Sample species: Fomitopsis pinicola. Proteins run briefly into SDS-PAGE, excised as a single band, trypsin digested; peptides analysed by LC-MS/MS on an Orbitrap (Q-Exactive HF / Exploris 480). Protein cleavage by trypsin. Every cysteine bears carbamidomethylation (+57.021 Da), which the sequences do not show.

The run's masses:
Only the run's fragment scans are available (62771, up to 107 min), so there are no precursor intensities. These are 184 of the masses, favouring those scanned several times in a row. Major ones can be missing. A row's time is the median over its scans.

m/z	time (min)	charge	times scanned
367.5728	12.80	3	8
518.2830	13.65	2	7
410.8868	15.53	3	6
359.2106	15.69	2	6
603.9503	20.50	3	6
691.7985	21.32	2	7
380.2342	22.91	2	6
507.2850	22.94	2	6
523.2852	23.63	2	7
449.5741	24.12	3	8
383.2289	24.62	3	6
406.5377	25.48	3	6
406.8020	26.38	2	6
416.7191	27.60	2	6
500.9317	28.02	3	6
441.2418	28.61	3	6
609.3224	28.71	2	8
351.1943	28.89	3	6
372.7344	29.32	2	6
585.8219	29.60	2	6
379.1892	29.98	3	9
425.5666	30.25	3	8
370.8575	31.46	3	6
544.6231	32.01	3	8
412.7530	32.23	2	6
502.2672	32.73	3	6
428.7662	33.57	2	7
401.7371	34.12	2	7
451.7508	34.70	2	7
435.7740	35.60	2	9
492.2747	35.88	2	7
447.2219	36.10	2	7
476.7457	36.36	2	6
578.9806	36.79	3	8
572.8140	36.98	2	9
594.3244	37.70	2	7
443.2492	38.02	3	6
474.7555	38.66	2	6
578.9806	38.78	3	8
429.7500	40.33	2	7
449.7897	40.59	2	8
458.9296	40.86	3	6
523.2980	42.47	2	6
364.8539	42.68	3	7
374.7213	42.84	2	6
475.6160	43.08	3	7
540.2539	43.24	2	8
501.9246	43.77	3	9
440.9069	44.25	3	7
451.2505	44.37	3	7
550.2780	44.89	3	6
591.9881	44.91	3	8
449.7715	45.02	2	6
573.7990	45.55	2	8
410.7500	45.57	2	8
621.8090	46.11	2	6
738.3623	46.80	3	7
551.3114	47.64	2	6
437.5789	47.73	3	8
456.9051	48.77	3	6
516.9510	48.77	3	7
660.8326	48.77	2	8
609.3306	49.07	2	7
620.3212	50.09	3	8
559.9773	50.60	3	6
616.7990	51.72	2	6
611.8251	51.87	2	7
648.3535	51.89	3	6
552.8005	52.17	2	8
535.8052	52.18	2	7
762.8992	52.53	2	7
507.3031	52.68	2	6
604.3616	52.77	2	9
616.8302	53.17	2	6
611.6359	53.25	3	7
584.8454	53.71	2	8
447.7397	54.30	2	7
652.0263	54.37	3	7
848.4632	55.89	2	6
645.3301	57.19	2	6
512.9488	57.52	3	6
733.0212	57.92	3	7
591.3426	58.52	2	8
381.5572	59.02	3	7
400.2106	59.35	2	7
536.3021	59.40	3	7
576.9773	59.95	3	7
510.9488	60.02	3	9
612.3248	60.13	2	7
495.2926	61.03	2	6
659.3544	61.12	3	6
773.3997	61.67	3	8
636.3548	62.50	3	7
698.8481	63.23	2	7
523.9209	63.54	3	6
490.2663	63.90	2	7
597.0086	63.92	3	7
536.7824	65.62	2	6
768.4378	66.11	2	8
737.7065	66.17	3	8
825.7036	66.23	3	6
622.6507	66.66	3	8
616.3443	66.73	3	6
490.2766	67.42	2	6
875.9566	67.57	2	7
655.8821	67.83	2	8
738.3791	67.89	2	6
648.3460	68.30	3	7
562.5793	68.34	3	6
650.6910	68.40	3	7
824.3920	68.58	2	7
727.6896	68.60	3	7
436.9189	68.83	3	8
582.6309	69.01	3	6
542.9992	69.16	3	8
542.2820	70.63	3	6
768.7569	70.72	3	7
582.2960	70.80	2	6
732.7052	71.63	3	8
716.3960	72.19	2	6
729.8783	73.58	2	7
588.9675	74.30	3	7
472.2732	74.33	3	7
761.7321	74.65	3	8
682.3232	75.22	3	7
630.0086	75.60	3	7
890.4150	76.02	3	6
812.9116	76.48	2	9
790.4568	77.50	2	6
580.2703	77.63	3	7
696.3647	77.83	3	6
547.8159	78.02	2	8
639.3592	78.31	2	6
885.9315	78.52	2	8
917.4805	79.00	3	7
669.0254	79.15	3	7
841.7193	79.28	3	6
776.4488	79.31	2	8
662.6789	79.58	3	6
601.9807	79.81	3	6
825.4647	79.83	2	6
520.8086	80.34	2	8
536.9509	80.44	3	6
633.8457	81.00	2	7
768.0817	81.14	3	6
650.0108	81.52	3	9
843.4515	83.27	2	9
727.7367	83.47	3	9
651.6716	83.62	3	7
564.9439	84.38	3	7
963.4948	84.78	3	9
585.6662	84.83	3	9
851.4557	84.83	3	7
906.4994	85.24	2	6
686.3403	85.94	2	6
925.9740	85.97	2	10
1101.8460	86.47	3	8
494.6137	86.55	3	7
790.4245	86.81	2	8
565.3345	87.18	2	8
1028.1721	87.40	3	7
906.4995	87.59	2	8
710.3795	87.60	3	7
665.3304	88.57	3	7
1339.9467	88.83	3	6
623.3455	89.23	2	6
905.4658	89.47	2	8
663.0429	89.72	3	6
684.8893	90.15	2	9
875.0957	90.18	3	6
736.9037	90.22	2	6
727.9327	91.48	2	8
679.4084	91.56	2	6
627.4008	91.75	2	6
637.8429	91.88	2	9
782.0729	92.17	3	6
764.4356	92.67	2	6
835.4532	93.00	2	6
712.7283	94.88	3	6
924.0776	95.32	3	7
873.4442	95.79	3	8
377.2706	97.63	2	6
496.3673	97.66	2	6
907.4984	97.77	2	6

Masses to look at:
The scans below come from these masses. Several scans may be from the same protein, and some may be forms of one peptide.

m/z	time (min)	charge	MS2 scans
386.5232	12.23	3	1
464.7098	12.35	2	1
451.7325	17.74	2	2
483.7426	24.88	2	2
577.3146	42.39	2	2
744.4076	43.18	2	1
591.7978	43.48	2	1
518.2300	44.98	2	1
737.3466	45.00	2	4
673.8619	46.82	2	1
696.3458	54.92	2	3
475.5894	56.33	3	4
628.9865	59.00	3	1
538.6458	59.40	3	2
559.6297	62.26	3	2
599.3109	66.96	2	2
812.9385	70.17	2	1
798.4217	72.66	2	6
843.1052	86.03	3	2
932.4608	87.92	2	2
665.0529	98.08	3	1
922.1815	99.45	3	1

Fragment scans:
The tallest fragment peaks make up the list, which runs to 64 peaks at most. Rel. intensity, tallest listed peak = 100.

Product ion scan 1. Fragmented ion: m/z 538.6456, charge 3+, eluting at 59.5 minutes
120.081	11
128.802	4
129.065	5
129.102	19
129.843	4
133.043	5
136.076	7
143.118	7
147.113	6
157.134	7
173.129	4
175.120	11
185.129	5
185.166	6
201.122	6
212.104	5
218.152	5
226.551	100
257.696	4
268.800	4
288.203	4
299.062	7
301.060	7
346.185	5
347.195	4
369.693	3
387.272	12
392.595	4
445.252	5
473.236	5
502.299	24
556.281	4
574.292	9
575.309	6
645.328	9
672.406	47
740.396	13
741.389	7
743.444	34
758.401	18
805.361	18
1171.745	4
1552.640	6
Peak assignments: 175.12: y_1 +R, 288.20: y_2 +L, 387.27: y_3 +V, 502.30: y_4 +D, 672.41: y_6 +GL, 743.44: y_7 +A, 185.13: b_2 +LA, 758.40: b_8, 740.40: b_8-H2O, 157.13: a_2
Best candidate: LATKDAGTIAGLDVLR
Estimated confidence: 99%
Close rivals: none
Likely also present: IKFPNIVCAEVGNR, 3+, precursor 539.62. Ions: 346.19: y_3, 445.25: y_4, 574.29: y_5, 645.33: y_6, 805.36: y_7

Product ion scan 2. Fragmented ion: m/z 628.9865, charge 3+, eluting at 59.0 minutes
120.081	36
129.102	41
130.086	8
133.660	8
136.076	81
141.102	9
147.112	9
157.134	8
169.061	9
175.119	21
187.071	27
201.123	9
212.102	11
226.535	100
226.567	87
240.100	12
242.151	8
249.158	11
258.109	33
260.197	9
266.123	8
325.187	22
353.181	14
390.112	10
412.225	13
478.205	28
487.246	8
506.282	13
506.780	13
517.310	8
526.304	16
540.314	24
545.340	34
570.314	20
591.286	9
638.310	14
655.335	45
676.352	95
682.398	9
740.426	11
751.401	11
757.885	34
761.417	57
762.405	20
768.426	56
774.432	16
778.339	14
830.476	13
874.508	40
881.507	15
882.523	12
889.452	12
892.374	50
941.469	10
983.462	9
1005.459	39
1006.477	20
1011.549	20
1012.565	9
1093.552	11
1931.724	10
Peak assignments: 175.12: y_1 +R, 545.34: y_5, 761.42: y_7 +TD, 874.51: y_8 +I, 506.28: y_9++ +H, 570.31: y_11++ +GA, 676.35: y_13++ +PD, 757.89: y_14++ +Y, 187.07: b_2 +EG, 258.11: b_3 +A, 169.06: b_2-H2O, 240.10: b_3-H2O, 353.18: b_4-H2O, 242.15: internal-GAL, 266.12: internal-GAH, 478.21: internal-PDGAH, 591.29: internal-PDGAHI, 136.08: Y immonium, 506.78: y_9++ iso1
Best candidate: EGALYPDGAHITDLGTVR
Estimated confidence: 99%
Close rivals: none

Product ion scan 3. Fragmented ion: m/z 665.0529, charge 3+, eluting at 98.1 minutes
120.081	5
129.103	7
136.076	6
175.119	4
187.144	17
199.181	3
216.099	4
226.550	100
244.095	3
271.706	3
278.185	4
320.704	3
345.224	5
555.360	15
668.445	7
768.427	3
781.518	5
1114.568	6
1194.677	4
Peak assignments: 175.12: y_1 +R, 345.22: y_3 +GI, 555.36: y_5 +PL, 278.19: y_5++, 668.45: y_6 +L
Best candidate: AAIGQATATLANELLPLGIR
Estimated confidence: 90%
Close rivals: none

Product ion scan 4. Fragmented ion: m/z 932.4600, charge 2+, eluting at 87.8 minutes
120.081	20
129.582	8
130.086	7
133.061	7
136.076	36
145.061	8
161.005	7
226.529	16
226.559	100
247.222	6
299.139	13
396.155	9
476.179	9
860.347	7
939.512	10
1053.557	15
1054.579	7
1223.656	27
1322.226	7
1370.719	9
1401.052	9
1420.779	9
Peak assignments: 939.51: y_8, 1053.56: y_9 +N, 1223.66: y_11 +GL, 1370.72: y_12 +F, 145.06: b_2 +GS, 130.09: y_1-NH3, 476.18: b_5-H2O, 120.08: F immonium, 136.08: Y immonium
Best candidate: GSSDFFGLNTYTSQLVK
Estimated confidence: 90%
Close rivals: none

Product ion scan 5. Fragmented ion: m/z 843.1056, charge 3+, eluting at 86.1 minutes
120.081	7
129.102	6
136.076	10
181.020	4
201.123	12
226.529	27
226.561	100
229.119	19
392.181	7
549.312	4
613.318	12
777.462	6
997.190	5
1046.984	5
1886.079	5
Peak assignments: 777.46: y_7, 229.12: b_2 +VE, 392.18: b_3 +Y, 129.10: y_1-H2O, 201.12: a_2, 120.08: F immonium, 136.08: Y immonium
Best candidate: VEYLGEEKTFSPQEISSMVLIK
Estimated confidence: 60%
Close rivals: anything else (confidence 40%)

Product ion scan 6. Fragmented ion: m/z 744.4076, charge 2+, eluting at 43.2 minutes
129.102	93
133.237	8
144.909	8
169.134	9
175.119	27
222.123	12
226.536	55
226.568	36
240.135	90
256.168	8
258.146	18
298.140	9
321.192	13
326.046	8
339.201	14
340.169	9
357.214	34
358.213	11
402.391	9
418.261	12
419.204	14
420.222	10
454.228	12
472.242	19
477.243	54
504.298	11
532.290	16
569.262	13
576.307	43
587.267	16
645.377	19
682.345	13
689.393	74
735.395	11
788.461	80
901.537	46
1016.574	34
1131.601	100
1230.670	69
Peak assignments: 175.12: y_1 +R, 420.22: y_4 +GST, 477.24: y_5 +G, 576.31: y_6 +V, 689.39: y_7 +L, 788.46: y_8 +V, 901.54: y_9 +I, 1016.57: y_10 +D, 1131.60: y_11 +D, 1230.67: y_12 +V, 258.15: b_2 +EK, 357.21: b_3 +V, 472.24: b_4 +D, 587.27: b_5 +D, 240.14: b_2-H2O, 339.20: b_3-H2O, 454.23: b_4-H2O, 569.26: b_5-H2O, 682.35: b_6-H2O, 735.40: precursor-H2O++
Best candidate: EKVDDIVLVGGSTR
Estimated confidence: 99%
Close rivals: none

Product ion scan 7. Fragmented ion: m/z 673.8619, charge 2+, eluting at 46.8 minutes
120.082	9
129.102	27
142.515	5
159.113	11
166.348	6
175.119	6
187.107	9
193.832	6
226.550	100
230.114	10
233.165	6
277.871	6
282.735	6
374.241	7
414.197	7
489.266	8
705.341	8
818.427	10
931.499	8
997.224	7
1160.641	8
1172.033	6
Peak assignments: 489.27: y_5, 705.34: y_7 +ES, 818.43: y_8 +I, 931.50: y_9 +L, 187.11: b_2 +SV, 129.10: y_1-H2O, 159.11: a_2
Best candidate: SVTQLIESTGSPK
Estimated confidence: 90%
Close rivals: none

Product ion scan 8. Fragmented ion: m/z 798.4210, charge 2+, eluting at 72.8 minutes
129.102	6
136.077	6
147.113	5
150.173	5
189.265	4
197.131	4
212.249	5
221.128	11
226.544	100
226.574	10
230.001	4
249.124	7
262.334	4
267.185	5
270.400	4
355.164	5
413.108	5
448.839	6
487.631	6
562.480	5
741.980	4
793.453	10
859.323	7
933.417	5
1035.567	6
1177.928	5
Peak assignments: 147.11: y_1 +K, 793.45: y_7, 1035.57: y_9 +EI, 249.12: b_2 +TF, 129.10: y_1-H2O, 221.13: a_2
Best candidate: TFSPQEISSM(ox)VLIK
Estimated confidence: 90%
Close rivals: none

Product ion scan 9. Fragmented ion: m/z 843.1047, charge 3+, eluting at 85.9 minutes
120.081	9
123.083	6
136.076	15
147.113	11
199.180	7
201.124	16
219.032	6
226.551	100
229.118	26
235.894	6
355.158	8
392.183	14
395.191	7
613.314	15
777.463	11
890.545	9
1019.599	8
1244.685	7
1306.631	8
Peak assignments: 147.11: y_1 +K, 777.46: y_7, 890.55: y_8 +I, 1019.60: y_9 +E, 1244.69: y_11 +PQ, 229.12: b_2 +VE, 392.18: b_3 +Y, 201.12: a_2, 120.08: F immonium, 136.08: Y immonium
Best candidate: VEYLGEEKTFSPQEISSMVLIK
Estimated confidence: 90%
Close rivals: none

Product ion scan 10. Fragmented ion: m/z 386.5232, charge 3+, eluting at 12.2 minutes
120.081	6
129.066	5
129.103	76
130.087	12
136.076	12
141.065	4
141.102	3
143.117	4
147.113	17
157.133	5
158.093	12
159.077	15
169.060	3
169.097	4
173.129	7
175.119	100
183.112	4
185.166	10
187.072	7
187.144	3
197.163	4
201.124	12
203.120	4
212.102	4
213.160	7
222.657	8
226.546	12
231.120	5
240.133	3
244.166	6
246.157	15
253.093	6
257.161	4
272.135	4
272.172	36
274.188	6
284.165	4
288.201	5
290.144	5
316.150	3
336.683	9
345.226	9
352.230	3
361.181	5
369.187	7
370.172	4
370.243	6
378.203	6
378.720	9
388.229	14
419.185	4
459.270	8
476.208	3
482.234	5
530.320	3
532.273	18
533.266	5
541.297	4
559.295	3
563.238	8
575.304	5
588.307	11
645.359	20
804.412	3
Peak assignments: 175.12: y_1 +R, 246.16: y_2 +A, 361.18: y_3 +D, 476.21: y_4 +D, 563.24: y_5 +S, 482.23: b_4, 158.09: y_1-NH3, 316.15: internal-DIS
Best candidate: TKHDISDDAR
Estimated confidence: 99%
Close rivals: none

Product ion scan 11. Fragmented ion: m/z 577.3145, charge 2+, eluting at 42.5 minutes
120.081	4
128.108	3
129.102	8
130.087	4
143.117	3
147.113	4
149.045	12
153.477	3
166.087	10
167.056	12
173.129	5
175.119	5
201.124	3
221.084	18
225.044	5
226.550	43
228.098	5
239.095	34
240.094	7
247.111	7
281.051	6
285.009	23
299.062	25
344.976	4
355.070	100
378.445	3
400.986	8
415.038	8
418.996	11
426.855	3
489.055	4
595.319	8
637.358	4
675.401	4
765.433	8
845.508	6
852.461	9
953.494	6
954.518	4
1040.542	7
Peak assignments: 175.12: y_1 +R, 595.32: y_5, 765.43: y_7 +GL, 852.46: y_8 +S, 1040.54: y_10 +ST, 201.12: b_2 +LS, 173.13: a_2
Best candidate: LSTSGLSYVAR
Estimated confidence: 90%
Close rivals: none

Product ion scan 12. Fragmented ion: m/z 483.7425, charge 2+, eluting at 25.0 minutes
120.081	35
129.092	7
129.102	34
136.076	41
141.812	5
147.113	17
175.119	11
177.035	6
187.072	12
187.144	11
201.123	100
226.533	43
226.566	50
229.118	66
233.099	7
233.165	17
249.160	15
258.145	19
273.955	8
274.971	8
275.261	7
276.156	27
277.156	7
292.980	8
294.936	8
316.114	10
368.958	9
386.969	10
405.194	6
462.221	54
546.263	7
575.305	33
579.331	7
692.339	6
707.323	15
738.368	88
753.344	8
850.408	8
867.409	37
Peak assignments: 147.11: y_1 +K, 276.16: y_2 +E, 405.19: y_3 +E, 462.22: y_4 +G, 575.31: y_5 +L, 738.37: y_6 +Y, 867.41: y_7 +E, 229.12: b_2 +VE, 129.10: y_1-H2O, 258.15: y_2-H2O, 201.12: a_2, 187.07: internal-GE, 249.16: internal-YL-CO, 277.16: internal-YL, 316.11: internal-GEE, 136.08: Y immonium
Best candidate: VEYLGEEK
Estimated confidence: 99%
Close rivals: none

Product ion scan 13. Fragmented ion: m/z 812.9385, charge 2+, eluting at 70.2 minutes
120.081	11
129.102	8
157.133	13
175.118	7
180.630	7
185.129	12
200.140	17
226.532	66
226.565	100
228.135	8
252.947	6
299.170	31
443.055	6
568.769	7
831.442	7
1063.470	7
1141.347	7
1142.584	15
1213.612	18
Peak assignments: 1142.58: y_10, 1213.61: y_11 +A, 185.13: b_2 +LA, 299.17: b_3 +N, 129.10: y_1-H2O, 200.14: y_2-H2O, 157.13: a_2, 120.08: F immonium
Best candidate: LANIAGTNFLTYQAK
Estimated confidence: 90%
Close rivals: none

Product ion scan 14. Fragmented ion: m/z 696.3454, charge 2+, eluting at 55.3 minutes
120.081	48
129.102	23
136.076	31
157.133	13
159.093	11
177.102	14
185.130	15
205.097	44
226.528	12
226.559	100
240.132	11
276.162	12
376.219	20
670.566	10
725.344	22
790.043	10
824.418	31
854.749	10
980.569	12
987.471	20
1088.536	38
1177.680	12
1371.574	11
Peak assignments: 376.22: y_3 +TQK, 725.34: y_6 +DYA, 824.42: y_7 +V, 987.47: y_8 +Y, 1088.54: y_9 +T, 205.10: b_2 +FG, 129.10: y_1-H2O, 177.10: a_2, 120.08: F immonium, 136.08: Y immonium
Best candidate: FGVTYVDYATQK
Estimated confidence: 99%
Close rivals: none

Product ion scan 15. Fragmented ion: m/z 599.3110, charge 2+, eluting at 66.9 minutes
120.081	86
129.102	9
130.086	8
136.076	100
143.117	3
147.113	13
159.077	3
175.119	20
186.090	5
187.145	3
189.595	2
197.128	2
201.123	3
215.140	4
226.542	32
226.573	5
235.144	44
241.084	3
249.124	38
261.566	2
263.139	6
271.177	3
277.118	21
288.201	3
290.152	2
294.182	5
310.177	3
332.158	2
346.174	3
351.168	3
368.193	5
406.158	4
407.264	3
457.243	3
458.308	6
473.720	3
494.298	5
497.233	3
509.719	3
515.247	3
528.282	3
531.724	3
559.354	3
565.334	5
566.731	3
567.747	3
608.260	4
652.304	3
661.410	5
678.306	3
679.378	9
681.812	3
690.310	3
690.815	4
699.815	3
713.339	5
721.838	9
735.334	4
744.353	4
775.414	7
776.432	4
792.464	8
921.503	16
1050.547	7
Peak assignments: 147.11: y_1 +K, 294.18: y_2 +F, 407.26: y_3 +L, 494.30: y_4 +S, 565.33: y_5 +A, 679.38: y_6 +N, 792.46: y_7 +I, 921.50: y_8 +E, 1050.55: y_9 +E, 277.12: b_2 +FE, 406.16: b_3 +E, 129.10: y_1-H2O, 130.09: y_1-NH3, 249.12: a_2, 120.08: F immonium
Best candidate: FEEINASLFK
Estimated confidence: 99%
Close rivals: none

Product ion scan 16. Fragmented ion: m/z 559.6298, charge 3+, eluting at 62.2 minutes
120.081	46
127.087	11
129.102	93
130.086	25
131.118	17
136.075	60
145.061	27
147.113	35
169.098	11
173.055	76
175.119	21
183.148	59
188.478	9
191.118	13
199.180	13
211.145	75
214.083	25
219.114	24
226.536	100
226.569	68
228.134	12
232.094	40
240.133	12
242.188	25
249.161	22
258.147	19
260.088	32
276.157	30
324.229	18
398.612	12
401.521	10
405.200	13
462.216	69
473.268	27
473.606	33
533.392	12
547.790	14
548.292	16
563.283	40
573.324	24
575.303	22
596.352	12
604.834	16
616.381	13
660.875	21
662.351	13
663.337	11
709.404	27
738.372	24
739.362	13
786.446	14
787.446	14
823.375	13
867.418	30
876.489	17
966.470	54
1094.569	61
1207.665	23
Relative to scan 12, the neutral mass is about 710.40 Da heavier. The peaks in common include scan 12's y_1, y_2, y_3, y_4, y_5, y_6 and y_7.
Peak assignments: 147.11: y_1 +K, 276.16: y_2 +E, 405.20: y_3 +E, 462.22: y_4 +G, 575.30: y_5 +L, 738.37: y_6 +Y, 867.42: y_7 +E, 966.47: y_8 +V, 1094.57: y_9 +K, 547.79: y_9++, 1207.67: y_10 +I, 660.88: y_11++ +L, 709.40: y_12++ +P, 473.27: y_12+++, 173.06: b_2 +DG, 260.09: b_3 +S, 129.10: y_1-H2O, 130.09: y_1-NH3, 258.15: y_2-H2O, 145.06: a_2, 232.09: a_3, 183.15: internal-PL-CO, 211.15: internal-PL, 242.19: internal-IK, 324.23: internal-PLI, 136.08: Y immonium, 473.61: y_12+++ iso1, 548.29: y_9++ iso1
Best candidate: DGSPLIKVEYLGEEK
Estimated confidence: 99%
Close rivals: none

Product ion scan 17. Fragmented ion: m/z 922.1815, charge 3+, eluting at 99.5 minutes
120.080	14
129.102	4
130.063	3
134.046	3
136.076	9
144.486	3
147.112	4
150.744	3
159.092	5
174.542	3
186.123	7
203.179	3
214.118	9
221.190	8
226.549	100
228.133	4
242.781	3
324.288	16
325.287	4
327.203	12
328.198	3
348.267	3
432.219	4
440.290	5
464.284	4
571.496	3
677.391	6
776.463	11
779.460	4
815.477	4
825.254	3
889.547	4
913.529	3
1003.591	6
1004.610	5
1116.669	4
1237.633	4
Peak assignments: 147.11: y_1 +K, 464.28: y_4 +FAV, 677.39: y_7 +GGV, 776.46: y_8 +V, 889.55: y_9 +I, 1003.59: y_10 +N, 1116.67: y_11 +L, 214.12: b_2 +NV, 327.20: b_3 +L, 440.29: b_4 +I, 129.10: y_1-H2O, 186.12: a_2, 228.13: internal-LGG, 120.08: F immonium
Best candidate: NVLIFDLGGGTFDVSLLNIVGGVFAVK
Estimated confidence: 90%
Close rivals: none

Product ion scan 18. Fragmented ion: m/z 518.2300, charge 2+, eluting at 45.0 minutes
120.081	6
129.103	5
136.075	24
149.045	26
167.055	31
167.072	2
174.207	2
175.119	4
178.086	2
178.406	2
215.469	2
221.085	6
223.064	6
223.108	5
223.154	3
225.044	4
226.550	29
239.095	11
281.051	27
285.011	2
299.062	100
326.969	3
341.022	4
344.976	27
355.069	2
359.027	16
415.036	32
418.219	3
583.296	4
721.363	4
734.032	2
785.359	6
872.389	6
Peak assignments: 175.12: y_1 +R, 583.30: y_4 +FFN, 785.36: y_6 +SD, 872.39: y_7 +S, 418.22: y_3-H2O, 223.11: a_2, 120.08: F immonium, 136.08: Y immonium
Best candidate: YSSDFFNR
Estimated confidence: 90%
Close rivals: none

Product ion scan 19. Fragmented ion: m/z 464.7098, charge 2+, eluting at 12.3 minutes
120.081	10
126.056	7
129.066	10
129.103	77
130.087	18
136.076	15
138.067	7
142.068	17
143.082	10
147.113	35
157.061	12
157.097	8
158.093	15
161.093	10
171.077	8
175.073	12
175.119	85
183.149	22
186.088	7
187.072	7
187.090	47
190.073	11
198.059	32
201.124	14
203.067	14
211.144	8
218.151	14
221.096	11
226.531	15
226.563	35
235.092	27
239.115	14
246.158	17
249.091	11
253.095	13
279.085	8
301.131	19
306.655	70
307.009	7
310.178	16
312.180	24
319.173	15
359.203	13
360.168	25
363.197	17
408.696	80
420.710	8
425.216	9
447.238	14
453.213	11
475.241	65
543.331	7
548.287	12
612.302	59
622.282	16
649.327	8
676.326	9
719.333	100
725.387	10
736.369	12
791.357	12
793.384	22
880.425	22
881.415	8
Against scan 10, this peptide measures about 229.14 Da lighter. Recurring here: that scan's y_1 and y_2. Moved by the same mass: scan 10's b_4 to 253.10 (b_2 here).
Peak assignments: 175.12: y_1 +R, 246.16: y_2 +A, 676.33: y_6, 791.36: y_7 +D, 253.10: b_2 +HD, 453.21: b_4 +IS, 158.09: y_1-NH3, 425.22: a_4
Best candidate: HDISDDAR
Estimated confidence: 90%
Close rivals: none
Likely also present: M(ox)MMTSGSTTHYK, 3+, precursor 464.20. Ions: 147.11: y_1, 279.09: b_2, 310.18: y_2, 447.24: y_3, 548.29: y_4, 736.37: y_6, 793.38: y_7, 880.43: y_8

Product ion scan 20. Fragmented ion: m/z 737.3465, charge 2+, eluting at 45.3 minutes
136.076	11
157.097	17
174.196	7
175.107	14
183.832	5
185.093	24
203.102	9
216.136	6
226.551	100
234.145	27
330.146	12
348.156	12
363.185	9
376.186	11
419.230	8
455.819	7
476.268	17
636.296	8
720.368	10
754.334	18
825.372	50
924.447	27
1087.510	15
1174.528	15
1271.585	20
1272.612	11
Peak assignments: 754.33: y_6, 825.37: y_7 +A, 924.45: y_8 +V, 1087.51: y_9 +Y, 1174.53: y_10 +S, 1271.59: y_11 +P, 636.30: y_11++, 203.10: b_2 +TT, 185.09: b_2-H2O, 175.11: a_2, 330.15: internal-PSY-H2O, 348.16: internal-PSY, 136.08: Y immonium
Best candidate: TTPSYVAFSSEER
Estimated confidence: 99%
Close rivals: none

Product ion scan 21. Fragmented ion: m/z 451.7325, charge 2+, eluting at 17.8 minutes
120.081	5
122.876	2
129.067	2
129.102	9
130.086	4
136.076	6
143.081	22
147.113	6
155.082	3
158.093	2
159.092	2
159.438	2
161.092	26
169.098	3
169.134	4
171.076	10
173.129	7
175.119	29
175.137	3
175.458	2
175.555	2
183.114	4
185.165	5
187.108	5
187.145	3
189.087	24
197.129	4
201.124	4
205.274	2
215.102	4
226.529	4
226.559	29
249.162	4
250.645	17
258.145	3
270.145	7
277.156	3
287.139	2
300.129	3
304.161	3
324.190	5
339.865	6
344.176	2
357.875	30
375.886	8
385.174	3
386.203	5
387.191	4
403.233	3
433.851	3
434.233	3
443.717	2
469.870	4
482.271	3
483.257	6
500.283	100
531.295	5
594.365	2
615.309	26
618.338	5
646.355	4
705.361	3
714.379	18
Peak assignments: 175.12: y_1 +R, 304.16: y_2 +E, 403.23: y_3 +V, 500.28: y_4 +P, 250.65: y_4++, 615.31: y_5 +D, 714.38: y_6 +V, 189.09: b_2 +ST, 158.09: y_1-NH3, 386.20: y_3-NH3, 482.27: y_4-H2O, 483.26: y_4-NH3, 171.08: b_2-H2O, 270.15: b_3-H2O, 385.17: b_4-H2O, 161.09: a_2, 169.13: internal-PV-CO, 173.13: internal-TV-CO, 183.11: internal-TV-H2O, 187.11: internal-VD-CO, 197.13: internal-PV, 201.12: internal-TV, 215.10: internal-VD
Best candidate: STVDPVER
Estimated confidence: 99%
Close rivals: none

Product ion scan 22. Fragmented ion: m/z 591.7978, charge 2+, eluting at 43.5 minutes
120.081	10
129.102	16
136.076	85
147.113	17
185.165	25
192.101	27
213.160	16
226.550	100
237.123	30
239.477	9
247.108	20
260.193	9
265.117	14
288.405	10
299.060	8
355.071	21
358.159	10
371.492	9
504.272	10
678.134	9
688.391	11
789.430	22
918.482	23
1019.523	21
Peak assignments: 147.11: y_1 +K, 260.19: y_2 +I, 504.27: y_4 +DE, 688.39: y_6 +AL, 789.43: y_7 +T, 918.48: y_8 +E, 1019.52: y_9 +T, 265.12: b_2 +YT, 129.10: y_1-H2O, 247.11: b_2-H2O, 237.12: a_2, 358.16: internal-LDE, 136.08: Y immonium
Best candidate: YTETALDEIK
Estimated confidence: 99%
Close rivals: none

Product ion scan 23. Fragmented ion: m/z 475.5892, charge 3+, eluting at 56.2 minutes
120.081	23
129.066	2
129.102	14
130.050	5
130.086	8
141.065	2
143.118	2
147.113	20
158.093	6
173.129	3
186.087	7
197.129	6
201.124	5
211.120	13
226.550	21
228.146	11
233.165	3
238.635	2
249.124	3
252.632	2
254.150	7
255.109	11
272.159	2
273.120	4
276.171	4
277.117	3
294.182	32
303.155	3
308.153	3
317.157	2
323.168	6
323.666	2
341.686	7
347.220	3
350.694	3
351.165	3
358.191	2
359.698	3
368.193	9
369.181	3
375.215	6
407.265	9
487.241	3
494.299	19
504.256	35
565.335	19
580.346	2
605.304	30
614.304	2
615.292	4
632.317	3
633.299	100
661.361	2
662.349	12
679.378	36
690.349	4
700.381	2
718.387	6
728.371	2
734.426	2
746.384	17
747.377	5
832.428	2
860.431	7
Relative to scan 15, this peptide measures about 227.14 Da heavier. Shared peaks include scan 15's y_1, y_2, y_3, y_4, y_5 and y_6. Shifted by that mass: that scan's b_2 to 504.26 (b_4 here), b_3 to 633.30 (b_5 here).
Peak assignments: 147.11: y_1 +K, 294.18: y_2 +F, 407.27: y_3 +L, 494.30: y_4 +S, 565.34: y_5 +A, 679.38: y_6 +N, 228.15: b_2 +AR, 375.22: b_3 +F, 504.26: b_4 +E, 252.63: b_4++, 633.30: b_5 +E, 317.16: b_5++, 746.38: b_6 +I, 860.43: b_7 +N, 129.10: y_1-H2O, 130.09: y_1-NH3, 276.17: y_2-H2O, 661.36: y_6-H2O, 662.35: y_6-NH3, 211.12: b_2-NH3, 358.19: b_3-NH3, 615.29: b_5-H2O, 728.37: b_6-H2O, 347.22: a_3, 605.30: a_5, 718.39: a_6, 832.43: a_7, 158.09: internal-NA-CO, 173.13: internal-SL-CO, 186.09: internal-NA, 201.12: internal-SL, 249.12: internal-FE-CO, 254.15: internal-ASL-H2O, 255.11: internal-NAS-H2O, 272.16: internal-ASL, 273.12: internal-NAS, 277.12: internal-FE, 120.08: F immonium
Best candidate: ARFEEINASLFK
Estimated confidence: 99%
Close rivals: none

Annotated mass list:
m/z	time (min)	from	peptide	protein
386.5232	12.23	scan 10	TKHDISDDAR	non-chaperonin molecular chaperone ATPase (S8ENZ4)
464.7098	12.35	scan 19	HDISDDAR	non-chaperonin molecular chaperone ATPase (S8ENZ4)
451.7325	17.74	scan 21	STVDPVER	non-chaperonin molecular chaperone ATPase (S8ENZ4)
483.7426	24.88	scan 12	VEYLGEEK	non-chaperonin molecular chaperone ATPase (S8ENZ4)
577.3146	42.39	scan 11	LSTSGLSYVAR	Ser-Thr-rich glycosyl-phosphatidyl-inositol-anchored membrane family-domain-containing protein (S8FEU7)
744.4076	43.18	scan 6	EKVDDIVLVGGSTR	non-chaperonin molecular chaperone ATPase (S8ENZ4)
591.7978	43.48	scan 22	YTETALDEIK	non-specific serine/threonine protein kinase (S8DMV6)
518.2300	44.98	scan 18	YSSDFFNR	non-specific serine/threonine protein kinase (S8DMV6)
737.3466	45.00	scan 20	TTPSYVAFSSEER	non-chaperonin molecular chaperone ATPase (S8ENZ4)
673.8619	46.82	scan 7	SVTQLIESTGSPK	LAA1-like C-terminal TPR repeats domain-containing protein (S8DW10)
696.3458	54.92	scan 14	FGVTYVDYATQK	beta-glucosidase (S8E1Z4)
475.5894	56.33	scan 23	ARFEEINASLFK	non-chaperonin molecular chaperone ATPase (S8ENZ4)
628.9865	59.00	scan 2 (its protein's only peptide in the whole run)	EGALYPDGAHITDLGTVR	Clavaminate synthase-like protein (A0A165TH13) (rests on one peptide)
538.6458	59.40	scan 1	LATKDAGTIAGLDVLR	non-chaperonin molecular chaperone ATPase (S8ENZ4)
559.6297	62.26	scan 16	DGSPLIKVEYLGEEK	non-chaperonin molecular chaperone ATPase (S8ENZ4)
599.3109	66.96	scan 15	FEEINASLFK	non-chaperonin molecular chaperone ATPase (S8ENZ4)
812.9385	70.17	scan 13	LANIAGTNFLTYQAK	LAA1-like C-terminal TPR repeats domain-containing protein (S8DW10)
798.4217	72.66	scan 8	TFSPQEISSM(ox)VLIK	non-chaperonin molecular chaperone ATPase (S8ENZ4)
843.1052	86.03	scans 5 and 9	VEYLGEEKTFSPQEISSMVLIK	non-chaperonin molecular chaperone ATPase (S8ENZ4)
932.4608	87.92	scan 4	GSSDFFGLNTYTSQLVK	beta-glucosidase (S8E1Z4)
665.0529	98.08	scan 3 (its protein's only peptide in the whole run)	AAIGQATATLANELLPLGIR	NAD-binding protein (S8E4I5) (rests on one peptide)
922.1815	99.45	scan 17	NVLIFDLGGGTFDVSLLNIVGGVFAVK	non-chaperonin molecular chaperone ATPase (S8ENZ4)

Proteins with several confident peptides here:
- Scans 1, 6, 8, 9, 10, 12, 15, 16, 17, 19, 20, 21 and 23: 13 peptides of non-chaperonin molecular chaperone ATPase (FOMPIDRAFT_1021055, S8ENZ4, Fomitopsis schrenkii). These scans cover residues 41-53, 102-130, 160-175, 198-224, 253-262, 304-323 and 333-346 of its 614 residues. Scan 5 may belong here too.
- Scans 4 and 14: 2 peptides of beta-glucosidase (FOMPIDRAFT_48442, S8E1Z4, Fomitopsis schrenkii). These scans cover residues 291-307 and 431-442 of its 462 residues.
- Scans 7 and 13: 2 peptides of LAA1-like C-terminal TPR repeats domain-containing protein (FOMPIDRAFT_101259, S8DW10, Fomitopsis schrenkii). These scans cover residues 847-859 and 929-943 of its 2005 residues.
- Scans 18 and 22: 2 peptides of non-specific serine/threonine protein kinase (FOMPIDRAFT_1169433, S8DMV6, Fomitopsis schrenkii). These scans cover residues 67-76 and 484-491 of its 661 residues.